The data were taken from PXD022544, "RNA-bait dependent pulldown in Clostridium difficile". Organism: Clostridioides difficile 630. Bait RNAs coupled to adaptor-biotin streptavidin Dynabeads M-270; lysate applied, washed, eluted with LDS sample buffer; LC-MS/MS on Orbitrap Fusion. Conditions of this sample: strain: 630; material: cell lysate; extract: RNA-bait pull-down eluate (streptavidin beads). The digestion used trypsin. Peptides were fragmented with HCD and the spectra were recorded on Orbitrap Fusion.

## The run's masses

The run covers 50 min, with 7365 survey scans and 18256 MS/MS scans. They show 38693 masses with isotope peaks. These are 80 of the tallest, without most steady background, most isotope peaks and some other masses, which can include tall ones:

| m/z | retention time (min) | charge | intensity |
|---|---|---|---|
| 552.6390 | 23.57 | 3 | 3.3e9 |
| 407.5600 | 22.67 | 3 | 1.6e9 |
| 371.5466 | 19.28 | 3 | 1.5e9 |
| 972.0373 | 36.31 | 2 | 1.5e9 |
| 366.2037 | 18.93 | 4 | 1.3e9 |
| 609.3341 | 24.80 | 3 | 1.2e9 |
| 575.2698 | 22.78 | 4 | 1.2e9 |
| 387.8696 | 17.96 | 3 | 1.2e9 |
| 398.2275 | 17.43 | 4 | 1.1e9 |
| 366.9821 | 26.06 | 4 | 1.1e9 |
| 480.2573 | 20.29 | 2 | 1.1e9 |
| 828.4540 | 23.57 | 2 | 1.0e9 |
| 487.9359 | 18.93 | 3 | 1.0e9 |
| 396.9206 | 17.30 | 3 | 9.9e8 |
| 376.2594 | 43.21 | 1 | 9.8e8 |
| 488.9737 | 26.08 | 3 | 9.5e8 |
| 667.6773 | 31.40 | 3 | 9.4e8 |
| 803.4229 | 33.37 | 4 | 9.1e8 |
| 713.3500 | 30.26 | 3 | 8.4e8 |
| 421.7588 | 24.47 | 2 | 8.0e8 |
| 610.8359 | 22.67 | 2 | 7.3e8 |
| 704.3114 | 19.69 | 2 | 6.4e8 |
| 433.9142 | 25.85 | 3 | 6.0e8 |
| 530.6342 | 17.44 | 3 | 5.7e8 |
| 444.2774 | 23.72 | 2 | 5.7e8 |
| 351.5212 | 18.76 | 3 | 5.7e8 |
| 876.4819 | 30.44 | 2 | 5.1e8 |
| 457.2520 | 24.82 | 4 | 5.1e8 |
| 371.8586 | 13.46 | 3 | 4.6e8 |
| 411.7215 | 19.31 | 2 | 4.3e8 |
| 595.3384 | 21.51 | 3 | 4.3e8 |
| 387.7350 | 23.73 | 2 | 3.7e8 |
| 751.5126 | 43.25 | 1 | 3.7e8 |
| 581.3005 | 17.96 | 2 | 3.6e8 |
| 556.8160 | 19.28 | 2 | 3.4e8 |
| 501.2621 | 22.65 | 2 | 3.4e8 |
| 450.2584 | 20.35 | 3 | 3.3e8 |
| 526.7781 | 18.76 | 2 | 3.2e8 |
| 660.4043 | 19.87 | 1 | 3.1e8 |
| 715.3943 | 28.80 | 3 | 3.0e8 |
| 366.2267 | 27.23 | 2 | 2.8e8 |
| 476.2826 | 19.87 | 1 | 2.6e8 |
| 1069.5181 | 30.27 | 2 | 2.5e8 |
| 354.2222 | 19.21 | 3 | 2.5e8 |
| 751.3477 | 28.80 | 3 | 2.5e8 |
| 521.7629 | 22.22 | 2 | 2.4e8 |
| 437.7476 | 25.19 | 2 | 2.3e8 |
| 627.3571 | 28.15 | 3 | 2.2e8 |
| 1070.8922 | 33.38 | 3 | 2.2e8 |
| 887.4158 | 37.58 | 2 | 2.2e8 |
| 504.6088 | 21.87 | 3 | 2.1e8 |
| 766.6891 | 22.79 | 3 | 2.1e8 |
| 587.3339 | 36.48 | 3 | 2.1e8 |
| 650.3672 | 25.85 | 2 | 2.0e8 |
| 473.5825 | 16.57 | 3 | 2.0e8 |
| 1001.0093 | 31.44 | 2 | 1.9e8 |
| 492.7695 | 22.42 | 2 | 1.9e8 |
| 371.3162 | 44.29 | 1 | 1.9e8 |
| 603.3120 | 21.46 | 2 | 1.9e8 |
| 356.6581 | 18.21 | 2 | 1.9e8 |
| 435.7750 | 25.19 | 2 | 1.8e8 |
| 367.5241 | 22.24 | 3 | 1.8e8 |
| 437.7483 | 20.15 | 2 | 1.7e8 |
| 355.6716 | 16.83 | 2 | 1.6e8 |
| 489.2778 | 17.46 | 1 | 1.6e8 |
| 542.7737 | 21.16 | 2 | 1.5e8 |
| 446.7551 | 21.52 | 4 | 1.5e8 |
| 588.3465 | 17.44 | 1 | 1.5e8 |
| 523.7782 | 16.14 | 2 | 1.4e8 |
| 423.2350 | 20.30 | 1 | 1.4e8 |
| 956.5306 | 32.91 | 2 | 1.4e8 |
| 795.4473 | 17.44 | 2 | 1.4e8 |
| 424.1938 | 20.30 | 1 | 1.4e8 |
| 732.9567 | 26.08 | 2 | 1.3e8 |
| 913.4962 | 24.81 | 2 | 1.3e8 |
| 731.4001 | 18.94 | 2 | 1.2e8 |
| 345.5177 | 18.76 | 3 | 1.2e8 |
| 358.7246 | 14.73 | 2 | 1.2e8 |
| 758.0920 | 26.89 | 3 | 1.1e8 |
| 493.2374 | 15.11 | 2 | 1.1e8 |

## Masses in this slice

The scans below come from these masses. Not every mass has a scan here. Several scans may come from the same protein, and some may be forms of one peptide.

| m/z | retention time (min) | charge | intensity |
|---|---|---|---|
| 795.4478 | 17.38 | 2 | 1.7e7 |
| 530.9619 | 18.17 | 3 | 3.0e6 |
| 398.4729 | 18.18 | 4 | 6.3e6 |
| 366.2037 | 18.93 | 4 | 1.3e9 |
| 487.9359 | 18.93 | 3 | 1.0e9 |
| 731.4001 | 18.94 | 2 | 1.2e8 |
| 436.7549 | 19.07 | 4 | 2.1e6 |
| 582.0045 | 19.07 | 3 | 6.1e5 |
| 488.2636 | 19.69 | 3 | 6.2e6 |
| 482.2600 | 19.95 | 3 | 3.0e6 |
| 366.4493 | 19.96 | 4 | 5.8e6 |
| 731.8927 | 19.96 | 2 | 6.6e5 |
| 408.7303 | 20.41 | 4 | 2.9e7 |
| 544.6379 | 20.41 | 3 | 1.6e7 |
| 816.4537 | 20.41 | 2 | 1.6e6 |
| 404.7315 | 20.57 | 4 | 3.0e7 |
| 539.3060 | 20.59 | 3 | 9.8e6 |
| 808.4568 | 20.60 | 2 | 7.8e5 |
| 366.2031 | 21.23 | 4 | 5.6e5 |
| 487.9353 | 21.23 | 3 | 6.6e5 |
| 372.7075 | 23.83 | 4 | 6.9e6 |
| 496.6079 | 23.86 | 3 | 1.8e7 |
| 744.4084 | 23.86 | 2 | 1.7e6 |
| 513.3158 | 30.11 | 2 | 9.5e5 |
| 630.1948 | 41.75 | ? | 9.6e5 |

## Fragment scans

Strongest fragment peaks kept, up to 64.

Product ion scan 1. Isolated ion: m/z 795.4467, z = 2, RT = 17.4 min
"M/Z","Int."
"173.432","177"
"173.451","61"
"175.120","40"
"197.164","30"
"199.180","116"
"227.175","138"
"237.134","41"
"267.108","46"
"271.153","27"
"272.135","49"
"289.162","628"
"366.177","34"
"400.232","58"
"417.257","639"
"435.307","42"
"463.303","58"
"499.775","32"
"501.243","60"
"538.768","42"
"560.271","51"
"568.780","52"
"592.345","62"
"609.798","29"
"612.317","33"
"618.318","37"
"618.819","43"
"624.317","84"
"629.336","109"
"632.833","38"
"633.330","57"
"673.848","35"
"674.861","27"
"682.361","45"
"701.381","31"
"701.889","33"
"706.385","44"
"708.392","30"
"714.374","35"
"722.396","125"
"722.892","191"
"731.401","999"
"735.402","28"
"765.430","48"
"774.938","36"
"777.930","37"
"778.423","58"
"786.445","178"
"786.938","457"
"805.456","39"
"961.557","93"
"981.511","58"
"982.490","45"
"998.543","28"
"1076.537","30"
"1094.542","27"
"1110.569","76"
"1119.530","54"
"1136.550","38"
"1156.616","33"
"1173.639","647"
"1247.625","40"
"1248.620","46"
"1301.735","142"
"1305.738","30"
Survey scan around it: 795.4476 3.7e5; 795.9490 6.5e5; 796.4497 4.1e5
Sequences that fit:
1. LIVHENVRPDNRK	very strong, 99%
Annotated peaks:
  417.257 y3
  629.336 y5
  998.543 y8
  499.775 y8^2+
  632.833 y10^2+
  682.361 y11^2+
  227.175 b2
  463.303 b4
  592.345 b5
  706.385 b6
  805.456 b7
  961.557 b8
  1173.639 b10
  722.396 b12^2+
  400.232 y3-NH3
  612.317 y5-NH3
  981.511 y8-NH3
  1110.569 y9-NH3
  1247.625 y10-NH3
  624.317 y10-NH3^2+
  673.848 y11-NH3^2+
  1156.616 b10-NH3
  199.180 a2
  435.307 a4
  786.445 p-H2O^2+
  786.938 p-NH3^2+
  237.134 internal VH
  267.108 internal HE
  271.153 internal NR
  366.177 internal VHE
  633.330 y10^2+ 13C
  722.892 b12^2+ 13C
  1248.620 y10-NH3 13C

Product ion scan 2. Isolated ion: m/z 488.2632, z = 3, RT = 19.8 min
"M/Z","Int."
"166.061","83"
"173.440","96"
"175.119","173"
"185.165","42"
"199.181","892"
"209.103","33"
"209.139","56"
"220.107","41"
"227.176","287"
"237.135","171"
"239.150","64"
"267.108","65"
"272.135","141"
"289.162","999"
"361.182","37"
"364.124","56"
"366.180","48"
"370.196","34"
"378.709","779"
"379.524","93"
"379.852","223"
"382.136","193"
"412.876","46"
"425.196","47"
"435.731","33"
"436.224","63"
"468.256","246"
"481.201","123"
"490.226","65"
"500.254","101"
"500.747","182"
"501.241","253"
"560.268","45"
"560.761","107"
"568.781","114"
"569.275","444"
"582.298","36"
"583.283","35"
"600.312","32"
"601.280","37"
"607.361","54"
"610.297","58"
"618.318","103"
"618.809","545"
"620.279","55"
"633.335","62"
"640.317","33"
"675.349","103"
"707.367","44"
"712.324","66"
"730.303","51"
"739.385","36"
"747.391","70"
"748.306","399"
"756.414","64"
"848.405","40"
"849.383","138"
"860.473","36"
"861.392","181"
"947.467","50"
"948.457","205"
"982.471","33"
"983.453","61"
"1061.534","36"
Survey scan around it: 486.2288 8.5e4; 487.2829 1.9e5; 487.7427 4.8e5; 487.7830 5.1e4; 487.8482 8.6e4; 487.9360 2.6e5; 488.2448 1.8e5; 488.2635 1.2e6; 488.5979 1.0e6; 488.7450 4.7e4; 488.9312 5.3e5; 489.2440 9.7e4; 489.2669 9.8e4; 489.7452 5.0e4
Relative to scan 1, the neutral mass is about 127.11 Da lighter. Recurring here: that scan's b2. Shifted by that mass, divided by the ion's charge: scan 1's y8^2+ to 436.224 (y7^2+ here), y10^2+ to 569.275 (y9^2+ here), y11^2+ to 618.809 (y10^2+ here).
Sequences that fit:
1. LIVHEN(+0.98)VRPDNR	very strong, 99%
Annotated peaks:
  175.119 y1
  289.162 y2
  501.241 y4
  756.414 y6
  378.709 y6^2+
  436.224 y7^2+
  500.747 y8^2+
  569.275 y9^2+
  379.852 y9^3+
  618.809 y10^2+
  412.876 y10^3+
  675.349 y11^2+
  227.176 b2
  707.367 b6
  272.135 y2-NH3
  640.317 y5-NH3
  739.385 y6-NH3
  370.196 y6-NH3^2+
  982.471 y8-H2O
  983.453 y8-NH3
  560.268 y9-H2O^2+
  560.761 y9-NH3^2+
  610.297 y10-NH3^2+
  199.181 a2
  209.139 internal VH-CO
  237.135 internal VH
  267.108 internal HE
  364.124 internal HEN(+0.98)-H2O
  366.180 internal VHE
  382.136 internal HEN(+0.98)
  468.256 internal N(+0.98)VRP
  481.201 internal VHEN(+0.98)

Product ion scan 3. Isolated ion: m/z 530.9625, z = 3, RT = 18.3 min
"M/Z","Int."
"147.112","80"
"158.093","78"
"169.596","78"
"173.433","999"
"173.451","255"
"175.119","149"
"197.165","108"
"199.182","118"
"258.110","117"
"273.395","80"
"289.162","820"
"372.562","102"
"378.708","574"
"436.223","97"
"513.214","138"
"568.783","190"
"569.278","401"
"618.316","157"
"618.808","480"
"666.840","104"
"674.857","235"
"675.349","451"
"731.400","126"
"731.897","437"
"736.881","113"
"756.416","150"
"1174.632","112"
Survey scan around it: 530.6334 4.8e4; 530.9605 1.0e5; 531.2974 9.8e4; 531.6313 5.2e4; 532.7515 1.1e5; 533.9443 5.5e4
Compared with scan 2, the neutral mass is about 128.10 Da heavier. Shared peaks include that scan's y1, y2, y6, y6^2+, y7^2+, y9^2+, y10^2+ and y11^2+.
Sequences that fit:
1. KLIVHEN(+0.98)VRPDNR	very strong, 99%
Annotated peaks:
  175.119 y1
  289.162 y2
  756.416 y6
  378.708 y6^2+
  436.223 y7^2+
  569.278 y9^2+
  618.808 y10^2+
  675.349 y11^2+
  731.897 y12^2+
  158.093 y1-NH3
  666.840 y11-NH3^2+

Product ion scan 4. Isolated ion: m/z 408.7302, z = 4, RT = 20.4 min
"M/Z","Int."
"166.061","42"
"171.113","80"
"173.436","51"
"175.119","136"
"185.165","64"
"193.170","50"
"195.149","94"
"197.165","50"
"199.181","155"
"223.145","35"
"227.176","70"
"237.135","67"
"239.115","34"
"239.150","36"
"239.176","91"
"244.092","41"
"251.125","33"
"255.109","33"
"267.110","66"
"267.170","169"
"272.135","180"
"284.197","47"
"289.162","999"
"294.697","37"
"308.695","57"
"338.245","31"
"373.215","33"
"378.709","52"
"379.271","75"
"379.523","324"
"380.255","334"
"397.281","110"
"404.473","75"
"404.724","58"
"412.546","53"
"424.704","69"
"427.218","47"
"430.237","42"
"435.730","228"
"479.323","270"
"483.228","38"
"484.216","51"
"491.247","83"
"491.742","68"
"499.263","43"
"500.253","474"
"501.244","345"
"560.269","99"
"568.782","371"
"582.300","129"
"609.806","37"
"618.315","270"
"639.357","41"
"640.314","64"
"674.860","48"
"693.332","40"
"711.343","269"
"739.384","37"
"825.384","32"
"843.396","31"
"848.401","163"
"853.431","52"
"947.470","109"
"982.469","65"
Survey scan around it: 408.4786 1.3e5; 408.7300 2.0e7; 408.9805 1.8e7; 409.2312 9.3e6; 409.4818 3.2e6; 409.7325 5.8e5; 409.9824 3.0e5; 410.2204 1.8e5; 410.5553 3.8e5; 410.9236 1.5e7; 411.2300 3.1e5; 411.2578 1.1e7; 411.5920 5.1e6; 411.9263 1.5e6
Against scan 3, the neutral mass is about 41.03 Da heavier. The peaks in common include that scan's y1, y2 and y6^2+.
Sequences that fit:
1. (+42.01)-KLIVHENVRPDNR	strong, 90%
Annotated peaks:
  175.119 y1
  289.162 y2
  501.244 y4
  251.125 y4^2+
  378.709 y6^2+
  435.730 y7^2+
  500.253 y8^2+
  568.782 y9^2+
  379.523 y9^3+
  618.315 y10^2+
  412.546 y10^3+
  674.860 y11^2+
  171.113 b1
  284.197 b2
  397.281 b3
  272.135 y2-NH3
  483.228 y4-H2O
  484.216 y4-NH3
  640.314 y5-NH3
  739.384 y6-NH3
  853.431 y7-NH3
  427.218 y7-NH3^2+
  982.469 y8-NH3
  491.247 y8-H2O^2+
  491.742 y8-NH3^2+
  560.269 y9-NH3^2+
  609.806 y10-NH3^2+
  267.170 b2-NH3
  379.271 b3-H2O
  380.255 b3-NH3
  479.323 b4-NH3
  308.695 b5-NH3^2+
  373.215 b6-NH3^2+
  430.237 b7-NH3^2+
  404.473 p-NH3^4+
  199.181 internal LI-CO
  227.176 internal LI
  237.135 internal VH
  239.115 internal HE-CO
  244.092 internal EN
  267.110 internal HE
  499.263 internal ENVR
  404.724 p-NH3^4+ 13C

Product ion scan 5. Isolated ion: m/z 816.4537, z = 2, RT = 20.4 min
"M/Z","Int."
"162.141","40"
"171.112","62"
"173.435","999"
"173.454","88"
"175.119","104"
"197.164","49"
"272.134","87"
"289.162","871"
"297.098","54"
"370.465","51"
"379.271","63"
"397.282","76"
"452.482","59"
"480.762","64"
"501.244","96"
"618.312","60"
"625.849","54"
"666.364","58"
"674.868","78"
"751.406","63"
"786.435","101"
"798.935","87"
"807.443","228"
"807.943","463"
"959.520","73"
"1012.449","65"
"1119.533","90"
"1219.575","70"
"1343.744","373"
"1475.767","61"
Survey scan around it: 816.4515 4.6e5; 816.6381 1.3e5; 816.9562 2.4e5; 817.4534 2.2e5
Same neutral mass as scan 4, in a different charge state and at about the same time. The peaks in common include scan 4's b1, b3, y1, y2, y4, y10^2+ and y11^2+.
Sequences that fit:
1. (+42.01)-KLIVHENVRPDNR	strong, 90%
Annotated peaks:
  175.119 y1
  289.162 y2
  501.244 y4
  618.312 y10^2+
  674.868 y11^2+
  171.112 b1
  397.282 b3
  1343.744 b11
  272.134 y2-NH3
  1119.533 y9-NH3
  379.271 b3-H2O
  807.443 p-H2O^2+
  807.943 p-NH3^2+

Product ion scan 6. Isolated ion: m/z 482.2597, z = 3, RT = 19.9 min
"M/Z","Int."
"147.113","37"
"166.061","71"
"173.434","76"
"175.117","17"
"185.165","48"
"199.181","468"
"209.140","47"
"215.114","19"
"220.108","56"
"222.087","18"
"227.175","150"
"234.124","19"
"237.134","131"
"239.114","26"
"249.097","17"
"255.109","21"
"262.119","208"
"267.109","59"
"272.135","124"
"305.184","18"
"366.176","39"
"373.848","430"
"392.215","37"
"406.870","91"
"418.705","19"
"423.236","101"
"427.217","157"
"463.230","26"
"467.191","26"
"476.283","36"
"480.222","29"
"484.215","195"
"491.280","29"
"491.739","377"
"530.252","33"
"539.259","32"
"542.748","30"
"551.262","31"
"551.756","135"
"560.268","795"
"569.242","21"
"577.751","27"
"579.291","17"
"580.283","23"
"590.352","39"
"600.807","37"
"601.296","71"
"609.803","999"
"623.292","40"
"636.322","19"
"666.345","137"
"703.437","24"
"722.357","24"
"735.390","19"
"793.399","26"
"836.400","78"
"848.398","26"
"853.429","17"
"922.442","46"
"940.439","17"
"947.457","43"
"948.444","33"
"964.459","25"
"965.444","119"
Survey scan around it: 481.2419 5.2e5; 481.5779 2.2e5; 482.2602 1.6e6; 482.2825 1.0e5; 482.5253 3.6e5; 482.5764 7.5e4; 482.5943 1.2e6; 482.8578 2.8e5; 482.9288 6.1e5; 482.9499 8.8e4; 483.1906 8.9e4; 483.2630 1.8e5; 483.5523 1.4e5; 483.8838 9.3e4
Compared with scan 2, this peptide measures about 18.01 Da lighter. The peaks in common include that scan's b2 and y1. Shifted by that mass, divided by the ion's charge: scan 2's y7^2+ to 427.217, y8^2+ to 491.739, y9^2+ to 560.268, y9^3+ to 373.848, y10^2+ to 609.803.
Sequences that fit:
1. LIVHENVRPDN(-17.03)R	moderate, 75%
Annotated peaks:
  175.117 y1
  272.135 y2
  484.215 y4
  853.429 y7
  427.217 y7^2+
  491.739 y8^2+
  560.268 y9^2+
  373.848 y9^3+
  609.803 y10^2+
  406.870 y10^3+
  666.345 y11^2+
  227.175 b2
  255.109 y2-NH3
  467.191 y4-NH3
  623.292 y5-NH3
  722.357 y6-NH3
  836.400 y7-NH3
  418.705 y7-NH3^2+
  964.459 y8-H2O
  965.444 y8-NH3
  551.262 y9-H2O^2+
  551.756 y9-NH3^2+
  199.181 a2
  209.140 internal VH-CO
  237.134 internal VH
  239.114 internal HE-CO
  249.097 internal HE-H2O
  267.109 internal HE
  366.176 internal VHE
  480.222 internal VHEN

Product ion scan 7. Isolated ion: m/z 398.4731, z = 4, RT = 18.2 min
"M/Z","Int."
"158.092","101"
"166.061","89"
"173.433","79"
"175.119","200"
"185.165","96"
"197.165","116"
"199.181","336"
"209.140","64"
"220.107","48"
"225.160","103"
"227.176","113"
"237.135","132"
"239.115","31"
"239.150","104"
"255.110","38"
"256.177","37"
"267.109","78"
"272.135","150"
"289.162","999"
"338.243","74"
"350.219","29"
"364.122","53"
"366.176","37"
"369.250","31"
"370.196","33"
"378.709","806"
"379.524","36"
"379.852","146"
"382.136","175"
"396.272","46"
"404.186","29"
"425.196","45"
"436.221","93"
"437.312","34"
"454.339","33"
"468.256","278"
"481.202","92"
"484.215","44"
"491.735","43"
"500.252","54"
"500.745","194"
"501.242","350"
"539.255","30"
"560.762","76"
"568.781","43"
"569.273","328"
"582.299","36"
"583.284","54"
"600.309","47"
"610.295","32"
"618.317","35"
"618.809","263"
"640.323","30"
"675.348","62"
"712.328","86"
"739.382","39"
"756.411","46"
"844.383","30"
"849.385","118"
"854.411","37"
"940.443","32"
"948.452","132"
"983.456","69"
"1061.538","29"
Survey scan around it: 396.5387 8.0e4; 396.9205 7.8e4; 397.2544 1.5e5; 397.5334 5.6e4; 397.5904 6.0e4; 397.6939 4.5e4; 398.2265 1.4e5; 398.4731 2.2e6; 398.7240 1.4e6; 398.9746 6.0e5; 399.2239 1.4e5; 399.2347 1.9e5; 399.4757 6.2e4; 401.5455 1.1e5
The same neutral mass as scan 3, at another charge and at about the same time. The peaks in common include scan 3's y1, y2, y6, y6^2+, y7^2+, y9^2+, y10^2+ and y11^2+.
Sequences that fit:
1. KLIVHEN(+0.98)VRPDNR	very strong, 99%
Annotated peaks:
  175.119 y1
  289.162 y2
  404.186 y3
  501.242 y4
  756.411 y6
  378.709 y6^2+
  436.221 y7^2+
  500.745 y8^2+
  569.273 y9^2+
  379.852 y9^3+
  618.809 y10^2+
  675.348 y11^2+
  454.339 b4
  158.092 y1-NH3
  272.135 y2-NH3
  484.215 y4-NH3
  739.382 y6-NH3
  370.196 y6-NH3^2+
  854.411 y7-NH3
  983.456 y8-NH3
  491.735 y8-H2O^2+
  560.762 y9-NH3^2+
  610.295 y10-NH3^2+
  225.160 b2-NH3
  338.243 b3-NH3
  437.312 b4-NH3
  199.181 internal LI-CO
  209.140 internal VH-CO
  227.176 internal LI
  237.135 internal VH
  239.115 internal HE-CO
  256.177 internal VR
  267.109 internal HE
  350.219 internal IVH
  364.122 internal HEN(+0.98)-H2O
  366.176 internal VHE
  382.136 internal HEN(+0.98)
  468.256 internal N(+0.98)VRP
  481.202 internal VHEN(+0.98)

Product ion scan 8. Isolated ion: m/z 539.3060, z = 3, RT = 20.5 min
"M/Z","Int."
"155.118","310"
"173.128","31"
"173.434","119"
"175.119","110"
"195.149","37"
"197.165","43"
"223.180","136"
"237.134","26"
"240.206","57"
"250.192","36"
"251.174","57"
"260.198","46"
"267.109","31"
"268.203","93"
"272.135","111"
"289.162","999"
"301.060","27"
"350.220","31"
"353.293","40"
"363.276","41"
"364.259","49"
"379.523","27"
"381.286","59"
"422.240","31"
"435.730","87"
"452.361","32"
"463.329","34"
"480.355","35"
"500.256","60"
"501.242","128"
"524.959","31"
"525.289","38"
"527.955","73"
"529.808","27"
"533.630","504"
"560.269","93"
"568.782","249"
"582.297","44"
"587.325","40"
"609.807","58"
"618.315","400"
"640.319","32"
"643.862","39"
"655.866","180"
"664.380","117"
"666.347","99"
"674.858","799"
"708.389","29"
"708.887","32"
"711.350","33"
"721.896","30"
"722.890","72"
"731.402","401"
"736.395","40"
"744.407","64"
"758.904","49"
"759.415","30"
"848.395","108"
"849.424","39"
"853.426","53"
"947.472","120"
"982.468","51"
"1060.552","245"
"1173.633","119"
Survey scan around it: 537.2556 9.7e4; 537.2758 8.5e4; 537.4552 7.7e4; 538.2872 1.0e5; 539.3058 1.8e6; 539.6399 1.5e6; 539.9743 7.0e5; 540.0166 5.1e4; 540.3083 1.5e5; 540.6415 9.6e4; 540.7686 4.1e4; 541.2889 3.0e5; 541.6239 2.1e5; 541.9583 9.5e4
Against scan 4, the neutral mass is about 16.00 Da lighter. Recurring here: that scan's y1, y2, y4, y7^2+, y8^2+, y9^2+, y10^2+ and y11^2+. Moved by the same mass: scan 4's b1 to 155.118, b2 to 268.203, b3 to 381.286.
Sequences that fit:
1. (+26.02)-KLIVHENVRPDNR	strong, 90%
Annotated peaks:
  175.119 y1
  289.162 y2
  501.242 y4
  435.730 y7^2+
  500.256 y8^2+
  568.782 y9^2+
  618.315 y10^2+
  674.858 y11^2+
  731.402 y12^2+
  155.118 b1
  268.203 b2
  381.286 b3
  480.355 b4
  664.380 b11^2+
  272.135 y2-NH3
  640.319 y5-NH3
  853.426 y7-NH3
  982.468 y8-NH3
  560.269 y9-NH3^2+
  609.807 y10-NH3^2+
  666.347 y11-NH3^2+
  722.890 y12-NH3^2+
  250.192 b2-H2O
  251.174 b2-NH3
  363.276 b3-H2O
  364.259 b3-NH3
  463.329 b4-NH3
  422.240 b7-NH3^2+
  655.866 b11-NH3^2+
  240.206 a2
  353.293 a3
  452.361 a4
  533.630 p-NH3^3+
  237.134 internal VH
  267.109 internal HE
  350.220 internal IVH

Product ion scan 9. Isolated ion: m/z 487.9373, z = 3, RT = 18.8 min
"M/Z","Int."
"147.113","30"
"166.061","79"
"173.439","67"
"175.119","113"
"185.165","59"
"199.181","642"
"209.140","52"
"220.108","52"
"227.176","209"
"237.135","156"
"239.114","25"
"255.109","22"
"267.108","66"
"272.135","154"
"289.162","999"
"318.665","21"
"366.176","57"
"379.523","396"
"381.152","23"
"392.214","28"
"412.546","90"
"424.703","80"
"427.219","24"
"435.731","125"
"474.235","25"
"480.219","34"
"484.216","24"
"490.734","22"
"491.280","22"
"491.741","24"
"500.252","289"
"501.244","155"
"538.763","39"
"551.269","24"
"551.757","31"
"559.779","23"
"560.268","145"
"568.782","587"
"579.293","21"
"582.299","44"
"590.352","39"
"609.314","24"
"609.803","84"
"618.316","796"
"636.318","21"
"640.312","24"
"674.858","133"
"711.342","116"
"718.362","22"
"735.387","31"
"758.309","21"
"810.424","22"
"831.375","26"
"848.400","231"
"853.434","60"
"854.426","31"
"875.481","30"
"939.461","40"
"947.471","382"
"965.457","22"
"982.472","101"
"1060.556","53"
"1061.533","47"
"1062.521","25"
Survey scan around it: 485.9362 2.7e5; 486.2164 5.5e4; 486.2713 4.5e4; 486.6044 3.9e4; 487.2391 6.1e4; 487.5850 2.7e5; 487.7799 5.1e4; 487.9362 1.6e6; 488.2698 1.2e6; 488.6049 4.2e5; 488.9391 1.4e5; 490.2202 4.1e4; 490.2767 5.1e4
Against scan 2, the neutral mass is about 0.98 Da lighter. Recurring here: scan 2's b2, y1, y2 and y4. Moved by the same mass, divided by the ion's charge: scan 2's y7^2+ to 435.731, y8^2+ to 500.252, y9^2+ to 568.782, y9^3+ to 379.523, y10^2+ to 618.316.
Sequences that fit:
1. LIVHENVRPDNR	very strong, 99%
Annotated peaks:
  175.119 y1
  289.162 y2
  501.244 y4
  435.731 y7^2+
  500.252 y8^2+
  568.782 y9^2+
  379.523 y9^3+
  618.316 y10^2+
  412.546 y10^3+
  674.858 y11^2+
  227.176 b2
  272.135 y2-NH3
  484.216 y4-NH3
  640.312 y5-NH3
  853.434 y7-NH3
  427.219 y7-NH3^2+
  982.472 y8-NH3
  491.741 y8-NH3^2+
  559.779 y9-H2O^2+
  560.268 y9-NH3^2+
  609.314 y10-H2O^2+
  609.803 y10-NH3^2+
  199.181 a2
  209.140 internal VH-CO
  237.135 internal VH
  239.114 internal HE-CO
  267.108 internal HE
  366.176 internal VHE
  381.152 internal HEN
  480.219 internal VHEN

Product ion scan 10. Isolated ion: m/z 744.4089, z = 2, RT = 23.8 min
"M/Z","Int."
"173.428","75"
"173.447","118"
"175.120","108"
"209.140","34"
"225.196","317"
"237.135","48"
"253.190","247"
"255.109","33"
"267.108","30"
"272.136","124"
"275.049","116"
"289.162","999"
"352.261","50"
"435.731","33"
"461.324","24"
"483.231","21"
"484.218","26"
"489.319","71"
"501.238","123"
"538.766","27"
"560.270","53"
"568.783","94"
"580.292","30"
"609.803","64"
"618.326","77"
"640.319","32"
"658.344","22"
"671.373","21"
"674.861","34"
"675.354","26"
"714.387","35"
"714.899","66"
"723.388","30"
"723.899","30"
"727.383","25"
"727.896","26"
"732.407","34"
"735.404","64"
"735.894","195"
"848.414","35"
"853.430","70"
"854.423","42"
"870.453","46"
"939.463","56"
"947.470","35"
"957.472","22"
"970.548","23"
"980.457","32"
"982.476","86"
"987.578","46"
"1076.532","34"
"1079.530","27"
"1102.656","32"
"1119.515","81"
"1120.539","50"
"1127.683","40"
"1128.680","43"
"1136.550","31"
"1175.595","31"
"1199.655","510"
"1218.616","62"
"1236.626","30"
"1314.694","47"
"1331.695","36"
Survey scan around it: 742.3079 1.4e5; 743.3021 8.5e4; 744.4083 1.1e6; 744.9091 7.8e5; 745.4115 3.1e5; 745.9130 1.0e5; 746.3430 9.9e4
Compared with scan 9, the neutral mass is about 26.01 Da heavier. Shared peaks include scan 9's y1, y2, y4, y7^2+, y9^2+, y10^2+ and y11^2+. Moved by the same mass: that scan's b2 to 253.190.
Sequences that fit:
1. (+26.02)-LIVHENVRPDNR	strong, 90%
Annotated peaks:
  175.120 y1
  289.162 y2
  501.238 y4
  870.453 y7
  435.731 y7^2+
  1136.550 y9
  568.783 y9^2+
  618.326 y10^2+
  674.861 y11^2+
  253.190 b2
  352.261 b3
  489.319 b4
  732.407 b6
  987.578 b8
  1199.655 b10
  272.136 y2-NH3
  483.231 y4-H2O
  484.218 y4-NH3
  640.319 y5-NH3
  853.430 y7-NH3
  982.476 y8-NH3
  1119.515 y9-NH3
  560.270 y9-NH3^2+
  1218.616 y10-NH3
  609.803 y10-NH3^2+
  1331.695 y11-NH3
  714.387 b6-H2O
  970.548 b8-NH3
  225.196 a2
  461.324 a4
  735.404 p-H2O^2+
  735.894 p-NH3^2+
  209.140 internal VH-CO
  237.135 internal VH
  267.108 internal HE

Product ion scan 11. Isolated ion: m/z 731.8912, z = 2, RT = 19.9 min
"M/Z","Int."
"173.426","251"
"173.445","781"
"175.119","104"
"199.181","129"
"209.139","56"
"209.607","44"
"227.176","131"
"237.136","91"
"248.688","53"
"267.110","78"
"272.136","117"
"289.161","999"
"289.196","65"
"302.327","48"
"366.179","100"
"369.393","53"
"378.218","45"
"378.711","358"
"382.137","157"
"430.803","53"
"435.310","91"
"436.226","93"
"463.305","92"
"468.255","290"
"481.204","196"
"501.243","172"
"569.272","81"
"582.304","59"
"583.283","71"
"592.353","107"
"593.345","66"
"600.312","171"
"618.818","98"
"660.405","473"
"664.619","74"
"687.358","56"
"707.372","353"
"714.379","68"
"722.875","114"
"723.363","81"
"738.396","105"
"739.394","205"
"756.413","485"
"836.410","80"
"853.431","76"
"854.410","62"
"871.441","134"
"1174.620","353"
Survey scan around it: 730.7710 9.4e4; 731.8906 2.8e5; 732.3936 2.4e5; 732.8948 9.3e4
The same neutral mass as scan 2, at another charge and at about the same time. Shared peaks include that scan's y1, y2, y4, y6, y6^2+, y7^2+, y9^2+ and y10^2+.
Sequences that fit:
1. LIVHEN(+0.98)VRPDNR	very strong, 99%
Annotated peaks:
  175.119 y1
  289.161 y2
  501.243 y4
  756.413 y6
  378.711 y6^2+
  871.441 y7
  436.226 y7^2+
  569.272 y9^2+
  618.818 y10^2+
  227.176 b2
  463.305 b4
  592.353 b5
  707.372 b6
  1174.620 b10
  272.136 y2-NH3
  738.396 y6-H2O
  739.394 y6-NH3
  853.431 y7-H2O
  854.410 y7-NH3
  199.181 a2
  435.310 a4
  209.139 internal VH-CO
  237.136 internal VH
  267.110 internal HE
  366.179 internal VHE
  382.137 internal HEN(+0.98)
  468.255 internal N(+0.98)VRP
  481.204 internal VHEN(+0.98)

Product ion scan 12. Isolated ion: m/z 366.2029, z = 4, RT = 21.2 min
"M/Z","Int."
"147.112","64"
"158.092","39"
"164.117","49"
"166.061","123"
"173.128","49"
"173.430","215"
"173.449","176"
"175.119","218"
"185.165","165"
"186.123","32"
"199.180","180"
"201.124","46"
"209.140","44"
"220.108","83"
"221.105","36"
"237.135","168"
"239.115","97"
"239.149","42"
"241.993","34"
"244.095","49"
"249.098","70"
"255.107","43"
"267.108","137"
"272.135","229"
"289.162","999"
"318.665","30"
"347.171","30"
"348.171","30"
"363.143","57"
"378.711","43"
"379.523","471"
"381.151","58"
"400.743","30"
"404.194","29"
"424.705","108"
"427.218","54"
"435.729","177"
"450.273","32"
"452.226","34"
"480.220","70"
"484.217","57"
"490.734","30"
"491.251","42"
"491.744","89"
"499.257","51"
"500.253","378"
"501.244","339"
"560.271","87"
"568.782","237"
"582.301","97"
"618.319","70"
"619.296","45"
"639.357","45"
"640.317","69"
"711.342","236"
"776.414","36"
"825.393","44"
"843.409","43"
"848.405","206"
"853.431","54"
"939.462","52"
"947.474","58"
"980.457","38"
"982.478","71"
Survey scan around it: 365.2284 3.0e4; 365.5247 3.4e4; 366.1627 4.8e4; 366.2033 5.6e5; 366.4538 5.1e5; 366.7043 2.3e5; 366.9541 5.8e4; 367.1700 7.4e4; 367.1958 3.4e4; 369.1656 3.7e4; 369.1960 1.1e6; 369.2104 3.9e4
Same neutral mass as scan 9, at another charge, but 2 min later. The peaks in common include scan 9's y1, y2, y4, y7^2+, y8^2+, y9^2+, y9^3+ and y10^2+.
Sequences that fit:
1. LIVHENVRPDNR	very strong, 99%
Annotated peaks:
  175.119 y1
  289.162 y2
  404.194 y3
  501.244 y4
  378.711 y6^2+
  435.729 y7^2+
  500.253 y8^2+
  568.782 y9^2+
  379.523 y9^3+
  618.319 y10^2+
  158.092 y1-NH3
  272.135 y2-NH3
  484.217 y4-NH3
  640.317 y5-NH3
  853.431 y7-NH3
  427.218 y7-NH3^2+
  982.478 y8-NH3
  491.251 y8-H2O^2+
  491.744 y8-NH3^2+
  560.271 y9-NH3^2+
  199.180 a2
  209.140 internal VH-CO
  237.135 internal VH
  239.115 internal HE-CO
  244.095 internal EN
  249.098 internal HE-H2O
  267.108 internal HE
  363.143 internal HEN-H2O
  381.151 internal HEN
  480.220 internal VHEN

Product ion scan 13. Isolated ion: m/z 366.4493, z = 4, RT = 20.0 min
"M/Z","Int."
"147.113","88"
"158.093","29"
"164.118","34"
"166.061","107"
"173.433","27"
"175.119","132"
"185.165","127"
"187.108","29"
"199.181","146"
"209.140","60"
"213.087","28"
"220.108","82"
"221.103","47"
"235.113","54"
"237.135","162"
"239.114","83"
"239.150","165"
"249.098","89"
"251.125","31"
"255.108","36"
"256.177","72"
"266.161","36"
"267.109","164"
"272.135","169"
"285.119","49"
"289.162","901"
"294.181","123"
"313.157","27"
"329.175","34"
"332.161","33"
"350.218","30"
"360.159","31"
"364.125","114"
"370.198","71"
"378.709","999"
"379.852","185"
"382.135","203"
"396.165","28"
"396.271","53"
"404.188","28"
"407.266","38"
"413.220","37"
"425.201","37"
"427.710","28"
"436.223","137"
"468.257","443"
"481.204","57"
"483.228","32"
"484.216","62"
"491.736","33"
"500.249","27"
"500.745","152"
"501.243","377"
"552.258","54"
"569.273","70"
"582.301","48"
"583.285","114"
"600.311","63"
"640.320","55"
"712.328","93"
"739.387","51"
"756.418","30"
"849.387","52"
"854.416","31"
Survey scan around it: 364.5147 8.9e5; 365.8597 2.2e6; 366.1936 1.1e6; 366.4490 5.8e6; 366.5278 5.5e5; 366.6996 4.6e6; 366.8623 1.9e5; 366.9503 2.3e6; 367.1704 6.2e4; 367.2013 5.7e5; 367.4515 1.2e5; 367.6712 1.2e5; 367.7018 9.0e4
Same neutral mass as scan 11, in a different charge state and at about the same time. The peaks in common include scan 11's y1, y2, y4, y6, y6^2+, y7^2+ and y9^2+.
Sequences that fit:
1. LIVHEN(+0.98)VRPDNR	very strong, 99%
Annotated peaks:
  175.119 y1
  289.162 y2
  404.188 y3
  501.243 y4
  251.125 y4^2+
  329.175 y5^2+
  756.418 y6
  378.709 y6^2+
  436.223 y7^2+
  500.745 y8^2+
  569.273 y9^2+
  379.852 y9^3+
  158.093 y1-NH3
  272.135 y2-NH3
  483.228 y4-H2O
  484.216 y4-NH3
  640.320 y5-NH3
  739.387 y6-NH3
  370.198 y6-NH3^2+
  854.416 y7-NH3
  427.710 y7-NH3^2+
  491.736 y8-H2O^2+
  199.181 a2
  209.140 internal VH-CO
  213.087 internal PD
  237.135 internal VH
  239.114 internal HE-CO
  249.098 internal HE-H2O
  256.177 internal VR
  267.109 internal HE
  350.218 internal IVH
  364.125 internal HEN(+0.98)-H2O
  382.135 internal HEN(+0.98)
  468.257 internal N(+0.98)VRP
  481.204 internal VHEN(+0.98)
  500.249 internal EN(+0.98)VR

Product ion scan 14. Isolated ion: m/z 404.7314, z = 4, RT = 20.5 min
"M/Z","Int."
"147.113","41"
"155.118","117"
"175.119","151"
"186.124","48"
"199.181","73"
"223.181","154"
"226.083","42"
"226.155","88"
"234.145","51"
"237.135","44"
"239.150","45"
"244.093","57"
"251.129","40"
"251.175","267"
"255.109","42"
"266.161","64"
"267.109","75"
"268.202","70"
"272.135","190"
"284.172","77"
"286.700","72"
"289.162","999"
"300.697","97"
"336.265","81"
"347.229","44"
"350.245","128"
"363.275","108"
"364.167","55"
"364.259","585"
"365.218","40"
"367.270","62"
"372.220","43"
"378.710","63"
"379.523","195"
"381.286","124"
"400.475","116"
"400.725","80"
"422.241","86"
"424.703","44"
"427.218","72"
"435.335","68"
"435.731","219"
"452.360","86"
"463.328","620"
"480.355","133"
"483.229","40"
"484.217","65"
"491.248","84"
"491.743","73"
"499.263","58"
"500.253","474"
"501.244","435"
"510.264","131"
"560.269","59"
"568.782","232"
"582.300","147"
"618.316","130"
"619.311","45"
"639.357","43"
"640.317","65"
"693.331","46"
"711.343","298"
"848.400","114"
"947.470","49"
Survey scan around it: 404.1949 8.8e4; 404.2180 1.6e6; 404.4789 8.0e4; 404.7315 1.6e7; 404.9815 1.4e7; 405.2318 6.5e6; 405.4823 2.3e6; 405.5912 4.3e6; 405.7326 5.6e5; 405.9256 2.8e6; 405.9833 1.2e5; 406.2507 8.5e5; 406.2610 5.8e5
Same neutral mass as scan 8, in a different charge state and at about the same time. Recurring here: scan 8's b4, y1, y2, y4, y7^2+, y8^2+, y9^2+ and y10^2+.
Sequences that fit:
1. (+26.02)-KLIVHENVRPDNR	strong, 90%
Annotated peaks:
  175.119 y1
  289.162 y2
  501.244 y4
  378.710 y6^2+
  435.731 y7^2+
  500.253 y8^2+
  568.782 y9^2+
  379.523 y9^3+
  618.316 y10^2+
  155.118 b1
  268.202 b2
  381.286 b3
  480.355 b4
  272.135 y2-NH3
  483.229 y4-H2O
  484.217 y4-NH3
  640.317 y5-NH3
  427.218 y7-NH3^2+
  491.248 y8-H2O^2+
  491.743 y8-NH3^2+
  560.269 y9-NH3^2+
  251.175 b2-NH3
  363.275 b3-H2O
  364.259 b3-NH3
  463.328 b4-NH3
  300.697 b5-NH3^2+
  365.218 b6-NH3^2+
  422.241 b7-NH3^2+
  452.360 a4
  400.475 p-NH3^4+
  226.083 internal EN-H2O
  237.135 internal VH
  244.093 internal EN
  267.109 internal HE
  499.263 internal ENVR
  400.725 p-NH3^4+ 13C

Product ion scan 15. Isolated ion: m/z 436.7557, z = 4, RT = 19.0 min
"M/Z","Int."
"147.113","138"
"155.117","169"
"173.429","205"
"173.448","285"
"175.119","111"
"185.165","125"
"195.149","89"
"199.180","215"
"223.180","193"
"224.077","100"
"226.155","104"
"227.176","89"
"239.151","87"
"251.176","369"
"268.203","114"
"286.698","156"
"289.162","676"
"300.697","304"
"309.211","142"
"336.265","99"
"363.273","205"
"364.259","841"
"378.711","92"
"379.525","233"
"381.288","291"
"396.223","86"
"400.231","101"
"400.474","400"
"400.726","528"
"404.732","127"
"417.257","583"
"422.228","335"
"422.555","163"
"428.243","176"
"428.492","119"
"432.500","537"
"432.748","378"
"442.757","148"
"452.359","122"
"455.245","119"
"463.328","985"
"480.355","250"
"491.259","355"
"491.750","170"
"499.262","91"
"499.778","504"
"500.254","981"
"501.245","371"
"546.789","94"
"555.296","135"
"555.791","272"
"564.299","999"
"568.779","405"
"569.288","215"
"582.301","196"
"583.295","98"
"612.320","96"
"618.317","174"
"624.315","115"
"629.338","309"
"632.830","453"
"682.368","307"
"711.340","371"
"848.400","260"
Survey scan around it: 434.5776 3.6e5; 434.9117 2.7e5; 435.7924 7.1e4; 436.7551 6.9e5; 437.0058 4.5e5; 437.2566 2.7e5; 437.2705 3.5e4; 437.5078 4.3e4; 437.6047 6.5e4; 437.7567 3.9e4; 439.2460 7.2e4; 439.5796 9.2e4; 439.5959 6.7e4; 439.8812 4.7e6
Against scan 14, the neutral mass is about 128.10 Da heavier. The peaks in common include that scan's b1, b2, b3 and b4. Moved by the same mass, divided by the ion's charge: scan 14's y2 to 417.257 (y3 here), y4 to 629.338 (y5 here), y6^2+ to 442.757 (y7^2+ here), y7^2+ to 499.778 (y8^2+ here), y8^2+ to 564.299 (y9^2+ here).
Sequences that fit:
1. (+26.02)-KLIVHENVRPDNRK	strong, 85%
Annotated peaks:
  147.113 y1
  417.257 y3
  629.338 y5
  442.757 y7^2+
  499.778 y8^2+
  564.299 y9^2+
  632.830 y10^2+
  422.228 y10^3+
  682.368 y11^2+
  455.245 y11^3+
  155.117 b1
  268.203 b2
  381.288 b3
  480.355 b4
  309.211 b5^2+
  400.231 y3-NH3
  612.320 y5-NH3
  491.259 y8-NH3^2+
  555.296 y9-H2O^2+
  555.791 y9-NH3^2+
  624.315 y10-NH3^2+
  251.176 b2-NH3
  363.273 b3-H2O
  364.259 b3-NH3
  463.328 b4-NH3
  300.697 b5-NH3^2+
  452.359 a4
  432.500 p-NH3^4+
  199.180 internal LI-CO
  227.176 internal LI
  499.262 internal ENVR
  432.748 p-NH3^4+ 13C

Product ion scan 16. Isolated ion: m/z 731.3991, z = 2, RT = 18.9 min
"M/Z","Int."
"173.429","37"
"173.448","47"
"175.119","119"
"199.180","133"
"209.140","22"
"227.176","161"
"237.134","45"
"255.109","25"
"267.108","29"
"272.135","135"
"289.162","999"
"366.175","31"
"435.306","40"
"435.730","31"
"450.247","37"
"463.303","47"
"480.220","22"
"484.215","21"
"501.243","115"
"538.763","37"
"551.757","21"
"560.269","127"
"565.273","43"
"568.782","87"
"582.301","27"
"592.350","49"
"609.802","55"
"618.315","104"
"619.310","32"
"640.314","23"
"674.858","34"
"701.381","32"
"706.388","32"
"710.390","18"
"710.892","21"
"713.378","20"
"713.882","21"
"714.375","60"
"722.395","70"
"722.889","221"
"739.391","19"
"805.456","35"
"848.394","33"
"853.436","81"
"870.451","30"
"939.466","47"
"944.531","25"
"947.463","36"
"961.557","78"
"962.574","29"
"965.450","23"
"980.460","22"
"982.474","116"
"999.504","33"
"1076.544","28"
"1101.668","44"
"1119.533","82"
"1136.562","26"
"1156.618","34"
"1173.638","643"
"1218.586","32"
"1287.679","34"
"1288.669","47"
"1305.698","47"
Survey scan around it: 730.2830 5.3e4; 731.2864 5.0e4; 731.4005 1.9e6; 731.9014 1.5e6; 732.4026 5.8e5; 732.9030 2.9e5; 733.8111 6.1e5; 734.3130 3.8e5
The same neutral mass as scan 12, in a different charge state, but 2 min earlier. Recurring here: that scan's y1, y2, y4, y7^2+, y9^2+ and y10^2+.
Sequences that fit:
1. LIVHENVRPDNR	very strong, 99%
Annotated peaks:
  175.119 y1
  289.162 y2
  501.243 y4
  870.451 y7
  435.730 y7^2+
  999.504 y8
  1136.562 y9
  568.782 y9^2+
  618.315 y10^2+
  674.858 y11^2+
  227.176 b2
  463.303 b4
  592.350 b5
  706.388 b6
  805.456 b7
  961.557 b8
  1173.638 b10
  1287.679 b11
  272.135 y2-NH3
  484.215 y4-NH3
  640.314 y5-NH3
  739.391 y6-NH3
  853.436 y7-NH3
  982.474 y8-NH3
  1119.533 y9-NH3
  560.269 y9-NH3^2+
  609.802 y10-NH3^2+
  944.531 b8-NH3
  1156.618 b10-NH3
  199.180 a2
  435.306 a4
  722.395 p-H2O^2+
  722.889 p-NH3^2+
  209.140 internal VH-CO
  237.134 internal VH
  267.108 internal HE
  366.175 internal VHE
  480.220 internal VHEN

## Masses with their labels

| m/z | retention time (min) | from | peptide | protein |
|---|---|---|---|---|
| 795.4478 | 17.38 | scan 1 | LIVHENVRPDNRK | pnp |
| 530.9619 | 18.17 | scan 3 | KLIVHEN(+0.98)VRPDNR | pnp |
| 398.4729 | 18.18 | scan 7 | KLIVHEN(+0.98)VRPDNR | pnp |
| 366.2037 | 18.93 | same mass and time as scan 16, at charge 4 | LIVHENVRPDNR | pnp |
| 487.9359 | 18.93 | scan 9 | LIVHENVRPDNR | pnp |
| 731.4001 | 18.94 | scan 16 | LIVHENVRPDNR | pnp |
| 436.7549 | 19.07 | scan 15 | (+26.02)-KLIVHENVRPDNRK | pnp |
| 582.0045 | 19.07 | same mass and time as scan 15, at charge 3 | (+26.02)-KLIVHENVRPDNRK | pnp |
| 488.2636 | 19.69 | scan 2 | LIVHEN(+0.98)VRPDNR | pnp |
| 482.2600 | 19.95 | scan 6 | LIVHENVRPDN(-17.03)R (uncertain) | pnp, if the peptide is right |
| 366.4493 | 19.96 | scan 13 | LIVHEN(+0.98)VRPDNR | pnp |
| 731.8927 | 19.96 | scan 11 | LIVHEN(+0.98)VRPDNR | pnp |
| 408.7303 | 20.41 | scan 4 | (+42.01)-KLIVHENVRPDNR | pnp |
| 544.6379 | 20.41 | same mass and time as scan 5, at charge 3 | (+42.01)-KLIVHENVRPDNR | pnp |
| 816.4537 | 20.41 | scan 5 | (+42.01)-KLIVHENVRPDNR | pnp |
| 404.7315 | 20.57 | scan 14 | (+26.02)-KLIVHENVRPDNR | pnp |
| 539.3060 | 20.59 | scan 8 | (+26.02)-KLIVHENVRPDNR | pnp |
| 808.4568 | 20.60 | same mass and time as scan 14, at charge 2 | (+26.02)-KLIVHENVRPDNR | pnp |
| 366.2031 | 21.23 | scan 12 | LIVHENVRPDNR | pnp |
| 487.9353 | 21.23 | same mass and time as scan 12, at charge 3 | LIVHENVRPDNR | pnp |
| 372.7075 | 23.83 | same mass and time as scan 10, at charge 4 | (+26.02)-LIVHENVRPDNR | pnp |
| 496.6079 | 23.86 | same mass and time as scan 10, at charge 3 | (+26.02)-LIVHENVRPDNR | pnp |
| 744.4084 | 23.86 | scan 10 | (+26.02)-LIVHENVRPDNR | pnp |
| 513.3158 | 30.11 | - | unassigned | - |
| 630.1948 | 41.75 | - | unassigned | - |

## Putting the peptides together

- Scans 1, 2, 3, 4, 5, 7, 8, 9, 10, 11, 12, 13, 14, 15 and 16: 4 peptides of Polyribonucleotide nucleotidyltransferase (pnp, Q18BI4). These scans cover residues 309-322 of its 703 residues. Scan 6 may belong here too.